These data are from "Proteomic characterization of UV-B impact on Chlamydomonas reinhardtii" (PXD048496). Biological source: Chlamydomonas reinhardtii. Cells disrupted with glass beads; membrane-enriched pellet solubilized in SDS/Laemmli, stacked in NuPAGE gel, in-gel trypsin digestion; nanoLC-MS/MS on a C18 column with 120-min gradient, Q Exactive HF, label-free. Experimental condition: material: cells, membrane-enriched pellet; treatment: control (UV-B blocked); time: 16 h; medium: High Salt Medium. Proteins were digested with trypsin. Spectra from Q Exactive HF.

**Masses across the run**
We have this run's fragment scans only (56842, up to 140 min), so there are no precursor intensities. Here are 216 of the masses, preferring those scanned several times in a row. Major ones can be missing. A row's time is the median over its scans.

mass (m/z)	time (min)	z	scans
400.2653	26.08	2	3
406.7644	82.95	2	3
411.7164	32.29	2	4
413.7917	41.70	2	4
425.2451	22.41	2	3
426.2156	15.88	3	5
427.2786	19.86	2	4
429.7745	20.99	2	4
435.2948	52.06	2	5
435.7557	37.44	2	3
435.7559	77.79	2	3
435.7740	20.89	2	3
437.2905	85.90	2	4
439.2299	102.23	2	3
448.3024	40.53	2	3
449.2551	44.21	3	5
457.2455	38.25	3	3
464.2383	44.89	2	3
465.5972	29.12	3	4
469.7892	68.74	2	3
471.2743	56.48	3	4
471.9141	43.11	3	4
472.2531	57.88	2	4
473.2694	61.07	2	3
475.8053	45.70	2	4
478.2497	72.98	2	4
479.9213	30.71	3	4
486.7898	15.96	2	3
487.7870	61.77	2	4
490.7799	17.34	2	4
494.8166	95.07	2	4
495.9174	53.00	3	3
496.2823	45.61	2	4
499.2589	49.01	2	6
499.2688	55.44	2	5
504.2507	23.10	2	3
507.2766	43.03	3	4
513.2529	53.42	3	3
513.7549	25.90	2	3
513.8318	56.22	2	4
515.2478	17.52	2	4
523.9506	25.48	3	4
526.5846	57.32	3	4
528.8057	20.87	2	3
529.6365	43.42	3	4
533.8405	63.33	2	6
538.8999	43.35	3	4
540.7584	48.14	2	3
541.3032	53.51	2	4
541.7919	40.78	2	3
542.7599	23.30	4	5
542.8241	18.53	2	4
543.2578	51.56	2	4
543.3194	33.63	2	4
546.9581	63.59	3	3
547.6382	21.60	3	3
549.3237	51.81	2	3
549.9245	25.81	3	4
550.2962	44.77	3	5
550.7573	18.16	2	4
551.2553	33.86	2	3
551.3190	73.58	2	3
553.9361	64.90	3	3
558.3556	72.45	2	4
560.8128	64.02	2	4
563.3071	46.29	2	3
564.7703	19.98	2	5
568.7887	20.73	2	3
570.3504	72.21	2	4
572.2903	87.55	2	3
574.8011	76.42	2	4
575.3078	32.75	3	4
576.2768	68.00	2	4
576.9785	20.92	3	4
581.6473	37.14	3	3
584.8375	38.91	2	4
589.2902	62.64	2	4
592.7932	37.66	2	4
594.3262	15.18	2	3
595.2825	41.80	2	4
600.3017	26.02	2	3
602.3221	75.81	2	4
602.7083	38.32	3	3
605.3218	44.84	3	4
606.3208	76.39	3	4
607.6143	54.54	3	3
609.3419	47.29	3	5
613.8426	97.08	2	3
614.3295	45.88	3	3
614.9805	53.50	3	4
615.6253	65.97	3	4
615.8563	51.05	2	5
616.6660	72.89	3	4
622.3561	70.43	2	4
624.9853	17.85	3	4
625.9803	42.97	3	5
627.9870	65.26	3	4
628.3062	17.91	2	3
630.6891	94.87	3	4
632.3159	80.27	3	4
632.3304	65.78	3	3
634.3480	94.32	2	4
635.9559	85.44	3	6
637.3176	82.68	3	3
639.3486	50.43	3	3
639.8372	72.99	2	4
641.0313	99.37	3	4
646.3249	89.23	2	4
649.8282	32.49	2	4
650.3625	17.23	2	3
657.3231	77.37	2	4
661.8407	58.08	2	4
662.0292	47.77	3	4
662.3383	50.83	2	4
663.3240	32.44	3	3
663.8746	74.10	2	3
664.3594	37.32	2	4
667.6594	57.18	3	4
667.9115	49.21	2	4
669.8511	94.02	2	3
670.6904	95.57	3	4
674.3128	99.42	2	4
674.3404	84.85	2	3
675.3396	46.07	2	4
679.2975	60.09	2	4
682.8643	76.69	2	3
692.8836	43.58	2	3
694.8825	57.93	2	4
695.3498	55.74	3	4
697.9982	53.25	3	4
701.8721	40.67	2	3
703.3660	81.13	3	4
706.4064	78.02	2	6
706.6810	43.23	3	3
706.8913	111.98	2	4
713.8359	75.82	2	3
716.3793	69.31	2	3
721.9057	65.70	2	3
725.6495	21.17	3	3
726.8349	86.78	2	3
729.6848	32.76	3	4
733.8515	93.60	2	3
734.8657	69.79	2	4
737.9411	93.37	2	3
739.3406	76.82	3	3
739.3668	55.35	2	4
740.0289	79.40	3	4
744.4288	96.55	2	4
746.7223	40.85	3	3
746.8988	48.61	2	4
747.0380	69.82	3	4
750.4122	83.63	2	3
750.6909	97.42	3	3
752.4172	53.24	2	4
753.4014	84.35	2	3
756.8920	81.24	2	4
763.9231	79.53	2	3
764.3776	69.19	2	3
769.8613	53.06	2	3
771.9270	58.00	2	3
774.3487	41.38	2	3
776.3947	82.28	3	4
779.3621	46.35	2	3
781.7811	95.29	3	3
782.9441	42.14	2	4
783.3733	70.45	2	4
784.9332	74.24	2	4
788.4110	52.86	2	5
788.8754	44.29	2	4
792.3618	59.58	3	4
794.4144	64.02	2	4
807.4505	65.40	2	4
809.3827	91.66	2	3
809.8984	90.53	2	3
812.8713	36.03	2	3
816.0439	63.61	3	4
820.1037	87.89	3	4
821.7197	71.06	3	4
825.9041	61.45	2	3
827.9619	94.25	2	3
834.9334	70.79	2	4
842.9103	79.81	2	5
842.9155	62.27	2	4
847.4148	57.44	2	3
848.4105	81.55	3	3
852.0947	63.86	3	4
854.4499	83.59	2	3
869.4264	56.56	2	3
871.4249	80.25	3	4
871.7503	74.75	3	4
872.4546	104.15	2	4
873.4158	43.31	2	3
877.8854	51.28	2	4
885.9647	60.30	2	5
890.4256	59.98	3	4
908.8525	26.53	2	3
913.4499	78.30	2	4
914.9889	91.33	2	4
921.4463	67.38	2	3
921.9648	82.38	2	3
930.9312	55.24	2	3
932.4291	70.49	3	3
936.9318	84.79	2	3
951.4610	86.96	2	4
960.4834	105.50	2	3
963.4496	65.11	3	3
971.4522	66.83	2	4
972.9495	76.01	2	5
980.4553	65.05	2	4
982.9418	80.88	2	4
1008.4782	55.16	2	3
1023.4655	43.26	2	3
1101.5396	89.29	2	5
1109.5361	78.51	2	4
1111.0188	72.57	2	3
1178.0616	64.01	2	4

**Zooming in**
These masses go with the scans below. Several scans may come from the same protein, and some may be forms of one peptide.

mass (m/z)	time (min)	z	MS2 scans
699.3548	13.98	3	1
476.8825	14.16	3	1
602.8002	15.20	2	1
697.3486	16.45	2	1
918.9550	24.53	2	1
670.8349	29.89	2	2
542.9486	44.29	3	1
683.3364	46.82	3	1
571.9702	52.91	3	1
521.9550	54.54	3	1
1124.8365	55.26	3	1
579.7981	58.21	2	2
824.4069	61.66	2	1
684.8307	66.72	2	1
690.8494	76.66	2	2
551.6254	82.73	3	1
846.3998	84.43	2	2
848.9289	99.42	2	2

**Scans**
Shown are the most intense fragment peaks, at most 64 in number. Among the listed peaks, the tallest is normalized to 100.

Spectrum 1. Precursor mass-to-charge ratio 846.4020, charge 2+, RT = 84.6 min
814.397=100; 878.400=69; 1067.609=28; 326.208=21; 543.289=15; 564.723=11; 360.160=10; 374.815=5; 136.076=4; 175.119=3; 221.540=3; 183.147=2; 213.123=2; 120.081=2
Proposed peptides:
- (+27.99)-AILMDLEPGTM(+15.99)DSVR 35%
Protein: Tubulin beta-1/beta-2 chain (TUBB1, P04690), if the peptide is right
Interpreted peaks: 175.119: y1; 878.400: y8; 213.123: b2; 326.208: b3; 814.397: b7; 360.160: int LMD

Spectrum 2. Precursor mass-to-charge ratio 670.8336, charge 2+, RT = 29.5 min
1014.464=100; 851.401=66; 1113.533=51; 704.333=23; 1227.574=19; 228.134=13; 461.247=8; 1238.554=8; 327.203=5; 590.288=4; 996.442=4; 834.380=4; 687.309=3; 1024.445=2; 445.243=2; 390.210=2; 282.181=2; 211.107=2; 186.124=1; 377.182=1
Proposed peptides:
- INVYFNEATGGR 99%
Protein: Tubulin beta-1/beta-2 chain (TUBB1, P04690)
Interpreted peaks: 390.210: y4; 461.247: y5; 590.288: y6; 704.333: y7; 851.401: y8; 1014.464: y9; 1113.533: y10; 1227.574: y11; 228.134: b2; 327.203: b3; 687.309: y7-NH3; 834.380: y8-NH3; 211.107: b2-NH3; 377.182: int NVY

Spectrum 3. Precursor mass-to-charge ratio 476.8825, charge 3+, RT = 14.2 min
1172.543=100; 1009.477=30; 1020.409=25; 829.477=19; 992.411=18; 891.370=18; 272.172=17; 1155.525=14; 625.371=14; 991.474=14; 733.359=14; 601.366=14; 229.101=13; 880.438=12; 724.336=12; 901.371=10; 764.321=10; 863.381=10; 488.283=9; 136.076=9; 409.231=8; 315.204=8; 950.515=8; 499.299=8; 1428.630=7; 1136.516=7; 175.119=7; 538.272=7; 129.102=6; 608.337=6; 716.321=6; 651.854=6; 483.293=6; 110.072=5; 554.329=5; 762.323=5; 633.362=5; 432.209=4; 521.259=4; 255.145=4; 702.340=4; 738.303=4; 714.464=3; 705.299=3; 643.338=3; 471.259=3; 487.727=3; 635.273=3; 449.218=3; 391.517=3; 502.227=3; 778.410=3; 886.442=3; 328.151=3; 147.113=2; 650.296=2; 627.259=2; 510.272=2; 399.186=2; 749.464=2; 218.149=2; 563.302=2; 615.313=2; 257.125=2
Proposed peptides:
- C(+39.99)LYERGEEHPR 75%
Protein: Uncharacterized protein (CHLRE_06g304350v5, A8IN92), if the peptide is right
Interpreted peaks: 175.119: y1; 272.172: y2; 409.231: y3; 538.272: y4; 724.336: y6; 880.438: y7; 1009.477: y8; 1172.543: y9; 391.517: y9^3; 705.299: b5; 762.323: b6; 891.370: b7; 1020.409: b8; 255.145: y2-NH3; 432.209: y7-NH3^2; 991.474: y8-H2O; 1155.525: y9-NH3; 229.101: a2; 992.411: a8; 1428.630: parent; 110.072: imm(H); 136.076: imm(Y)

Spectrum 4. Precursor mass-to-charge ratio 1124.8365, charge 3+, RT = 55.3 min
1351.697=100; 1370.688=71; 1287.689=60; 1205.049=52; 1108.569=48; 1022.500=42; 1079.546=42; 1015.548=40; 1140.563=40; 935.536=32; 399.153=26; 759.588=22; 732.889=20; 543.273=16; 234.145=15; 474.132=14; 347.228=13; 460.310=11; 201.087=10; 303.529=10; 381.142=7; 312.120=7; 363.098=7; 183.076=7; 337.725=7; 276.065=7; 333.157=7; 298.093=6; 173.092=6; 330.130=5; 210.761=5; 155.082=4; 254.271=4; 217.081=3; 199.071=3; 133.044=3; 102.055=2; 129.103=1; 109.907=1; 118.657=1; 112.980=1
Proposed peptides:
- EAESC(+57.02)DC(+57.02)LQGFQVC(+57.02)HSLGGGTGSGM(+15.99)GTLLISK 90%
Protein: Tubulin beta-1/beta-2 chain (TUBB1, P04690)
Interpreted peaks: 234.145: y2; 347.228: y3; 460.310: y4; 337.725: y6^2; 935.536: y9; 1351.697: y15; 732.889: y16^2; 1140.563: y23^2; 201.087: b2; 330.130: b3; 129.103: y1-H2O; 1287.689: y15-CH4SO; 183.076: b2-H2O; 312.120: b3-H2O; 399.153: b4-H2O; 102.055: a1; 173.092: a2; 333.157: int QGF; 363.098: int SC(+57.02)D; 133.044: imm(C(cam))

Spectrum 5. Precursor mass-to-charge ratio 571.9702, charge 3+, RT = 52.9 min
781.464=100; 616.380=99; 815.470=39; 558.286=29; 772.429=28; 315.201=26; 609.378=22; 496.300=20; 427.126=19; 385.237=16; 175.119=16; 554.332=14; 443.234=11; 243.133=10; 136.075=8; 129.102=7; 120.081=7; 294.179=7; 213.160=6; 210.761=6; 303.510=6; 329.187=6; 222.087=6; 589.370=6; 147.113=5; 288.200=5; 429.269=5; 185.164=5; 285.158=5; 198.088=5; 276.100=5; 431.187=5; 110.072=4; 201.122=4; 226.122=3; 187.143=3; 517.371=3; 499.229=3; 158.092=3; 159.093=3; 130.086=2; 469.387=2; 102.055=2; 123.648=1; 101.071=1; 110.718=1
Proposed peptides:
- NTIEM(+15.99)QSITALAHLR 90%
Protein: Nucleolar GTP-binding protein 1 (CHLRE_10g459500v5, A0A2K3DBT0)
Interpreted peaks: 175.119: y1; 288.200: y2; 496.300: y4; 609.378: y5; 781.464: y7; 329.187: b3; 158.092: y1-NH3; 198.088: b2-H2O; 101.071: imm(Q); 102.055: imm(E); 110.072: imm(H)

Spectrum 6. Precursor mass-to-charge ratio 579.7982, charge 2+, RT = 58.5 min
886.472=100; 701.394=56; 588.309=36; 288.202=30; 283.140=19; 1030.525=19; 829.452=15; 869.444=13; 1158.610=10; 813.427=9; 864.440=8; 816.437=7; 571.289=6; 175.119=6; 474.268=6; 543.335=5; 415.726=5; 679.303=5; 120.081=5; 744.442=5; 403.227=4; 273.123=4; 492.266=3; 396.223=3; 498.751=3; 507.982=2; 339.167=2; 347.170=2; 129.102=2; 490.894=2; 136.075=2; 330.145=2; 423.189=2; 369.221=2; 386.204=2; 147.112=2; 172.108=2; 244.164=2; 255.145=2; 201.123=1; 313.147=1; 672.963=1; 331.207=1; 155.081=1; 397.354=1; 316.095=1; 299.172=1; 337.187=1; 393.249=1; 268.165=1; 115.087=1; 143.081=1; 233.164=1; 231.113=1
Proposed peptides:
- (+27.99)-FPGQLNADLR 85%
Protein: Tubulin beta-1/beta-2 chain (TUBB1, P04690)
Interpreted peaks: 175.119: y1; 288.202: y2; 403.227: y3; 474.268: y4; 588.309: y5; 701.394: y6; 829.452: y7; 886.472: y8; 492.266: y9^2; 273.123: b2; 330.145: b3; 571.289: b5; 386.204: y3-NH3; 869.444: y8-NH3; 155.081: int PG; 283.140: int PGQ; 299.172: int GQL; 396.223: int PGQL; 120.081: imm(F)

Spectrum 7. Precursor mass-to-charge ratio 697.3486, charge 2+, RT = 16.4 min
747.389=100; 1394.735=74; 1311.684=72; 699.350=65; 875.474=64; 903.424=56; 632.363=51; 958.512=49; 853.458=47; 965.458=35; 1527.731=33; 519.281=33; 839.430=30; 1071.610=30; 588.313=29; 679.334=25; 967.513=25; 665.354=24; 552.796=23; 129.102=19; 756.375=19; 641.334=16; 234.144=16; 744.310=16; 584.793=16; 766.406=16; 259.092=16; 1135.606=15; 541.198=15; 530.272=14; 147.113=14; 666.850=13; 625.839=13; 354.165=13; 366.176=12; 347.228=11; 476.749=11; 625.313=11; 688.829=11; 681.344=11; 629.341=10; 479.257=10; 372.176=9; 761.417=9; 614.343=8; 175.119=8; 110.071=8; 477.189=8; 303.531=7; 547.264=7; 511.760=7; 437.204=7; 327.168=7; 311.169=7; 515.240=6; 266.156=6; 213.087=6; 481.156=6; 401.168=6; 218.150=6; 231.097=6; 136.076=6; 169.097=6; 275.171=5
Proposed peptides:
- EELM(+15.99)KDIGDLSK 99%
Protein: Cyanobacterial aminoacyl-tRNA synthetase CAAD domain-containing protein (CHLRE_05g233950v5, A0A2K3DRS1)
Interpreted peaks: 147.113: y1; 234.144: y2; 347.228: y3; 519.281: y5; 632.363: y6; 747.389: y7; 875.474: y8; 511.760: y9^2; 1135.606: y10; 259.092: b2; 372.176: b3; 129.102: y1-H2O; 614.343: y6-H2O; 958.512: y9-CH4SO; 354.165: b3-H2O; 744.310: b6-H2O; 231.097: a2; 688.829: parent-NH3^2; 401.168: int DIGD

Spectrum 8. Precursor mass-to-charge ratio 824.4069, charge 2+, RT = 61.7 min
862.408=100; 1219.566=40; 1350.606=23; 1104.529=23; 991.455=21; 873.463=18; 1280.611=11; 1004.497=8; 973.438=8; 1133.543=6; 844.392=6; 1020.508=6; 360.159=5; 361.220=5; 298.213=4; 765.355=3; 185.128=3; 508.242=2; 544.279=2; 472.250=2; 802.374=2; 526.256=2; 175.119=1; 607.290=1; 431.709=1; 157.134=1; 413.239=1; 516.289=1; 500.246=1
Proposed peptides:
- AILMDLEPGTMDSVR 99%
Protein: Tubulin beta-1/beta-2 chain (TUBB1, P04690)
Interpreted peaks: 175.119: y1; 361.220: y3; 607.290: y5; 765.355: y7; 862.408: y8; 431.709: y8^2; 991.455: y9; 1104.529: y10; 1219.566: y11; 1350.606: y12; 185.128: b2; 298.213: b3; 544.279: b5; 844.392: y8-H2O; 973.438: y9-H2O; 157.134: a2; 516.289: a5; 360.159: int LMD

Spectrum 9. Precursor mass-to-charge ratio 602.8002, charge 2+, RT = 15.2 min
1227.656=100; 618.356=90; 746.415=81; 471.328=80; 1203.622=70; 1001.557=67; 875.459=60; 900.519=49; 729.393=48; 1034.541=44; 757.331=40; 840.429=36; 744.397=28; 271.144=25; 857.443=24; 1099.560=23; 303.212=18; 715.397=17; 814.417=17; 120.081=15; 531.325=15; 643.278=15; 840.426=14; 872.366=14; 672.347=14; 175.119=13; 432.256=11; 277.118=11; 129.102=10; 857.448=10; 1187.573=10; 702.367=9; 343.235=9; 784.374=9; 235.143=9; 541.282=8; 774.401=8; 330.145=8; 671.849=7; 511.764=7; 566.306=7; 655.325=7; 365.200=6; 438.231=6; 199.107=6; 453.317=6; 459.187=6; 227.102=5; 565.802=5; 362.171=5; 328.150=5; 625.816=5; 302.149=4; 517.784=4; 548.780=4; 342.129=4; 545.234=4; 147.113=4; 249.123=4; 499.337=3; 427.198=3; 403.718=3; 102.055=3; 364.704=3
Proposed peptides:
- (-17.03)-QAFEQSVEKR 99%
Protein: Asparagine synthetase [glutamine-hydrolyzing] (CHLRE_01g004300v5, A8JG07)
Interpreted peaks: 175.119: y1; 303.212: y2; 432.256: y3; 531.325: y4; 618.356: y5; 746.415: y6; 875.459: y7; 438.231: y7^2; 511.764: y8^2; 330.145: b3; 459.187: b4; 729.393: y6-NH3; 364.704: y6-H2O^2; 365.200: y6-NH3^2; 857.448: y7-H2O; 302.149: a3; 102.055: imm(E); 120.081: imm(F)

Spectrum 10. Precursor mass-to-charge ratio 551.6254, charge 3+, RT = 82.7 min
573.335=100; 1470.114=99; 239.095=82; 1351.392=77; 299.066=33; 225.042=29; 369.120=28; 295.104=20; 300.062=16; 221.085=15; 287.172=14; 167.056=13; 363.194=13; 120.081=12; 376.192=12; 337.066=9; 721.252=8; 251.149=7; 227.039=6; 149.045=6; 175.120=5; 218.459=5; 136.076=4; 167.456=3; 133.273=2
Proposed peptides:
- LHFFMVGFTPLTSR 90%
Protein: Tubulin beta-1/beta-2 chain (TUBB1, P04690)
Interpreted peaks: 175.120: y1; 363.194: y3; 573.335: y5; 287.172: y5^2; 251.149: b2; 120.081: imm(F)

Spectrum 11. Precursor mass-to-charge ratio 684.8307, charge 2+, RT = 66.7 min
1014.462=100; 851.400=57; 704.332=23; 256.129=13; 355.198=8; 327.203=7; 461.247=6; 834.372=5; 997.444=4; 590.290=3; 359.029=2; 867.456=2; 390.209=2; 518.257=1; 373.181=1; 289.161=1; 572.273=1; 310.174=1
Against scan 2, the neutral mass is about 27.99 Da heavier. Shared peaks include scan 2's y4, y5, y6, y7, y8 and y9. Shifted by that mass: scan 2's b2 to 256.129, b3 to 355.198.
Proposed peptides:
- (+27.99)-INVYFNEATGGR 85%
Protein: Tubulin beta-1/beta-2 chain (TUBB1, P04690)
Interpreted peaks: 289.161: y3; 390.209: y4; 461.247: y5; 590.290: y6; 704.332: y7; 851.400: y8; 1014.462: y9; 256.129: b2; 355.198: b3; 518.257: b4; 373.181: y4-NH3; 572.273: y6-H2O; 834.372: y8-NH3; 997.444: y9-NH3; 327.203: a3

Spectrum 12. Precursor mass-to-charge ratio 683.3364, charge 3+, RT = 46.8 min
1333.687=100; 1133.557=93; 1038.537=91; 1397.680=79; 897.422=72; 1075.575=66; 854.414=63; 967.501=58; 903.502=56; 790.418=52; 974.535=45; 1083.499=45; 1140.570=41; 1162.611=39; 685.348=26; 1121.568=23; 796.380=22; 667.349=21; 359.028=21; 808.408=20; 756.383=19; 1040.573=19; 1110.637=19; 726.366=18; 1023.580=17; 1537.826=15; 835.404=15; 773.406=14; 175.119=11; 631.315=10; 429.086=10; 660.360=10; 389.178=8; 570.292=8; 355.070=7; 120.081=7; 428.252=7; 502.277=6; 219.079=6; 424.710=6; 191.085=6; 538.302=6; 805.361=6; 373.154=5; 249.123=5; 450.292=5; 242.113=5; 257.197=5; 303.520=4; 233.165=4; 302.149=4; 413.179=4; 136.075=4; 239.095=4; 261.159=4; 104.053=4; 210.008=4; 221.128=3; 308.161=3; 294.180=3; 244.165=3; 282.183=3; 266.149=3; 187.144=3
Proposed peptides:
- MSATFIGNSTAIQEM(+15.99)FKR 90%
Protein: Tubulin beta-1/beta-2 chain (TUBB1, P04690)
Interpreted peaks: 175.119: y1; 726.366: y5; 854.414: y6; 967.501: y7; 1038.537: y8; 570.292: y9^2; 1397.680: y12; 219.079: b2; 790.418: y6-CH4SO; 903.502: y7-CH4SO; 974.535: y8-CH4SO; 1121.568: y9-H2O; 1162.611: y10-CH4SO; 1333.687: y12-CH4SO; 373.154: b4-H2O; 805.361: b8-NH3; 191.085: a2; 104.053: imm(M); 120.081: imm(F)

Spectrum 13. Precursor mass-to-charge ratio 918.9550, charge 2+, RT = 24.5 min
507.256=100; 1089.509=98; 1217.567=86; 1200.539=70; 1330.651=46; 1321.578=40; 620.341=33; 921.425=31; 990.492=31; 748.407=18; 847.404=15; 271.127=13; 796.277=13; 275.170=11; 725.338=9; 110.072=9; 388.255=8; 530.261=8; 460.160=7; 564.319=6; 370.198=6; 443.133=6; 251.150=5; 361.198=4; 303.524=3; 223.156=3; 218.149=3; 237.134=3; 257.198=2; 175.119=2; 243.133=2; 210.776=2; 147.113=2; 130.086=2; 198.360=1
Proposed peptides:
- (+27.99)-EIVHIQGGQC(+57.02)GNQIGAK 85%
Protein: Tubulin beta-1/beta-2 chain (TUBB1, P04690)
Interpreted peaks: 147.113: y1; 218.149: y2; 275.170: y3; 388.255: y4; 847.404: y8; 1089.509: y11; 1217.567: y12; 1330.651: y13; 271.127: b2; 370.198: b3; 507.256: b4; 620.341: b5; 748.407: b6; 990.492: b9; 1321.578: b12; 725.338: b13^2; 130.086: y1-NH3; 1200.539: y12-NH3; 243.133: a2; 223.156: int HI-CO; 237.134: int VH; 251.150: int HI; 460.160: int QC(+57.02)GN; 110.072: imm(H)

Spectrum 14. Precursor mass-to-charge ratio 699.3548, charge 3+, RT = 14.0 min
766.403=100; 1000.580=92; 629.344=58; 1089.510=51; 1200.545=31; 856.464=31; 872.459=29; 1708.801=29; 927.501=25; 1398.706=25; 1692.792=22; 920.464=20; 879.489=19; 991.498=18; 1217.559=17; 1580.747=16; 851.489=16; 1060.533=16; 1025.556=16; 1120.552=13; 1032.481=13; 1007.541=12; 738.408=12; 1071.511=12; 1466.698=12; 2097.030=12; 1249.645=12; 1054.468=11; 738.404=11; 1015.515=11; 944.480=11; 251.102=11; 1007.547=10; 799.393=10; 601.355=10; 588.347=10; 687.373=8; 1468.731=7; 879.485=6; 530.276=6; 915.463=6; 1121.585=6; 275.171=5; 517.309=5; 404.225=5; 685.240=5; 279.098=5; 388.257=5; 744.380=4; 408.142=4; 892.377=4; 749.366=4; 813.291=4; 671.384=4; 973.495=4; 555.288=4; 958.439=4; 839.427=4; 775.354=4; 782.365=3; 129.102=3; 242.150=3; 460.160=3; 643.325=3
Against scan 13, this peptide measures about 259.15 Da heavier. Recurring here: that scan's y3, y4, y11 and y12. Moved by the same mass: that scan's b2 to 530.276 (b4 here), b3 to 629.344 (b5 here), b4 to 766.403 (b6 here), b5 to 879.489 (b7 here), b6 to 1007.547 (b8 here).
Proposed peptides:
- MREIVHIQGGQC(+57.02)GNQIGAK 99%
Protein: Tubulin beta-1/beta-2 chain (TUBB1, P04690)
Interpreted peaks: 275.171: y3; 388.257: y4; 687.373: y7; 1032.481: y10; 1089.510: y11; 1217.559: y12; 530.276: b4; 629.344: b5; 766.403: b6; 879.489: b7; 1007.547: b8; 1121.585: b10; 1249.645: b11; 1466.698: b13; 1580.747: b14; 1708.801: b15; 129.102: y1-H2O; 958.439: y9-NH3; 1200.545: y12-NH3; 782.365: b14-NH3^2; 738.408: a6; 851.489: a7; 242.150: int IQ; 460.160: int QC(+57.02)GN

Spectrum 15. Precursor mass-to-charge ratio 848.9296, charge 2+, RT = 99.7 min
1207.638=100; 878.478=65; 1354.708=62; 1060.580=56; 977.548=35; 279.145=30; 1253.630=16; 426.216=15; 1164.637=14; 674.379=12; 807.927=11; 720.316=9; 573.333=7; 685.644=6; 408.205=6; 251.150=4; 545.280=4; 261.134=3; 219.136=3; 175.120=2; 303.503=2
Proposed peptides:
- (+27.99)-LHFFM(+15.99)VGFTPLTSR 90%
Protein: Tubulin beta-1/beta-2 chain (TUBB1, P04690)
Interpreted peaks: 175.120: y1; 573.333: y5; 674.379: y6; 878.478: y8; 977.548: y9; 279.145: b2; 426.216: b3; 720.316: b5; 1060.580: y10-CH4SO; 1253.630: y11-H2O; 1354.708: y12-CH4SO; 261.134: b2-H2O; 408.205: b3-H2O; 251.150: a2

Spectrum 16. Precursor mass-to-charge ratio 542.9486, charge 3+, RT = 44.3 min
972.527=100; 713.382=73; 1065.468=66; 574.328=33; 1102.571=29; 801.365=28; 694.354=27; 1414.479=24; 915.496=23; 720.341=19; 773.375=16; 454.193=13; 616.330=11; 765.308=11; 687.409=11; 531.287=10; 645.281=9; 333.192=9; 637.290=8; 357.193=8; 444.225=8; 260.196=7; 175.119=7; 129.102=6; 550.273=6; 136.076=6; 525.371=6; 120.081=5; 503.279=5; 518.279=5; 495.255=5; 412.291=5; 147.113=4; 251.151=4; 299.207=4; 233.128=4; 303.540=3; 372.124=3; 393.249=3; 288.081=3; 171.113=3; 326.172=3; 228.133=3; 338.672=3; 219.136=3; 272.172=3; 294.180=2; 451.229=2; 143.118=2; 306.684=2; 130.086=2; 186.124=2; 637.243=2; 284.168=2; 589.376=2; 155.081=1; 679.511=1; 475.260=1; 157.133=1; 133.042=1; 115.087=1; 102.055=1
Proposed peptides:
- LHSFC(+57.02)VGLPGSPDLK 99%
Protein: Asparagine synthetase [glutamine-hydrolyzing] (CHLRE_01g004300v5, A8JG07)
Interpreted peaks: 147.113: y1; 260.196: y2; 616.330: y6; 713.382: y7; 357.193: y7^2; 251.151: b2; 645.281: b5; 801.365: b7; 129.102: y1-H2O; 130.086: y1-NH3; 773.375: a7; 326.172: int PDL; 454.193: int PGSPD; 120.081: imm(F); 133.042: imm(C(cam))

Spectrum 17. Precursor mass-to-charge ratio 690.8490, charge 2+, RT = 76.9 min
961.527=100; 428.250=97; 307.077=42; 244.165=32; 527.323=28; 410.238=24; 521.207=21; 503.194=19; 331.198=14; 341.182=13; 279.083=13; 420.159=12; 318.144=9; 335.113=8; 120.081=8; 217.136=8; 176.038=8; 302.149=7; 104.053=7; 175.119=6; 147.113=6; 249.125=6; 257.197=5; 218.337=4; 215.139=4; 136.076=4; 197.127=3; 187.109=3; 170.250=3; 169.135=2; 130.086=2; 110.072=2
Proposed peptides:
- (+27.99)-M(+15.99)MLTFSVVPSPK 80%
- (+27.99)-MM(+15.99)LTFSVVPSPK 10%
Protein: Tubulin beta-1/beta-2 chain (TUBB1, P04690)
Interpreted peaks (first sequence): 147.113: y1; 244.165: y2; 331.198: y3; 428.250: y4; 527.323: y5; 961.527: y9; 176.038: b1; 307.077: b2; 420.159: b3; 521.207: b4; 130.086: y1-NH3; 410.238: y4-H2O; 503.194: b4-H2O; 279.083: a2; 169.135: int VP-CO; 187.109: int SV; 197.127: int VP; 215.139: int LT; 249.125: int TF; 104.053: imm(M); 120.081: imm(F)

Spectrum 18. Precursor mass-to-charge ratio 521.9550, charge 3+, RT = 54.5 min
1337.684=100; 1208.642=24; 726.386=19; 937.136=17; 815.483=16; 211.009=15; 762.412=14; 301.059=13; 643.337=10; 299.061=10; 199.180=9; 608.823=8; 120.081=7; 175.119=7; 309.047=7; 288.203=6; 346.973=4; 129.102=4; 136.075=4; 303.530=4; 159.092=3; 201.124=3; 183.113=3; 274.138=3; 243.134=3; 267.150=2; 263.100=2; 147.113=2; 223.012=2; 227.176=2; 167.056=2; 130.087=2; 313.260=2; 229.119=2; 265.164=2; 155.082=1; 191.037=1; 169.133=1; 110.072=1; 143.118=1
Proposed peptides:
- LIEVFRYPEELR 90%
Protein: 5'-nucleotidase (CHLRE_10g456900v5, A0A2K3DBK2)
Interpreted peaks: 175.119: y1; 288.203: y2; 643.337: y5; 1208.642: y9; 1337.684: y10; 227.176: b2; 199.180: a2; 201.124: int EV-CO; 229.119: int EV; 243.134: int IE; 120.081: imm(F); 136.075: imm(Y)

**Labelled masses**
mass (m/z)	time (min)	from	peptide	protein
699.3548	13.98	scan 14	MREIVHIQGGQC(+57.02)GNQIGAK	TUBB1
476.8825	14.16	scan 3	C(+39.99)LYERGEEHPR (uncertain)	Uncharacterized protein (A8IN92), if the peptide is right
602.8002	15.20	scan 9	(-17.03)-QAFEQSVEKR	Asparagine synthetase [glutamine-hydrolyzing] (A8JG07)
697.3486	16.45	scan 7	EELM(+15.99)KDIGDLSK	Cyanobacterial aminoacyl-tRNA synthetase CAAD domain-containing protein (A0A2K3DRS1)
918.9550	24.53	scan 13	(+27.99)-EIVHIQGGQC(+57.02)GNQIGAK	TUBB1
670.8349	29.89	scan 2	INVYFNEATGGR	TUBB1
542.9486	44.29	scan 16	LHSFC(+57.02)VGLPGSPDLK	Asparagine synthetase [glutamine-hydrolyzing] (A8JG07)
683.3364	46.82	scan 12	MSATFIGNSTAIQEM(+15.99)FKR	TUBB1
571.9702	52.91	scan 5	NTIEM(+15.99)QSITALAHLR	Nucleolar GTP-binding protein 1 (A0A2K3DBT0)
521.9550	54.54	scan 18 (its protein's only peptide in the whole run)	LIEVFRYPEELR	5'-nucleotidase (A0A2K3DBK2) (rests on one peptide)
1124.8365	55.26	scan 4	EAESC(+57.02)DC(+57.02)LQGFQVC(+57.02)HSLGGGTGSGM(+15.99)GTLLISK	TUBB1
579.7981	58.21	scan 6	(+27.99)-FPGQLNADLR	TUBB1
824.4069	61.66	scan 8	AILMDLEPGTMDSVR	TUBB1
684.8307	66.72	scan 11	(+27.99)-INVYFNEATGGR	TUBB1
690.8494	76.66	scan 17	(+27.99)-M(+15.99)MLTFSVVPSPK (site uncertain)	TUBB1
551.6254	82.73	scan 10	LHFFMVGFTPLTSR	TUBB1
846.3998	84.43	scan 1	(+27.99)-AILMDLEPGTM(+15.99)DSVR (only a guess)	TUBB1, if the peptide is right
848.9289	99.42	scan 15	(+27.99)-LHFFM(+15.99)VGFTPLTSR	TUBB1

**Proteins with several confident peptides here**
- Scans 2, 4, 6, 8, 10, 11, 12, 13, 14, 15 and 17: 9 peptides of Tubulin beta-1/beta-2 chain (TUBB1, P04690). These scans cover residues 1-19, 47-58, 63-77, 123-154, 163-174, 242-251, 263-276 and 363-380 of its 443 residues. Scan 1 may belong here too.
- Scans 9 and 16: 2 peptides of Asparagine synthetase [glutamine-hydrolyzing] (CHLRE_01g004300v5, A8JG07). These scans cover residues 222-231 and 269-283 of its 578 residues.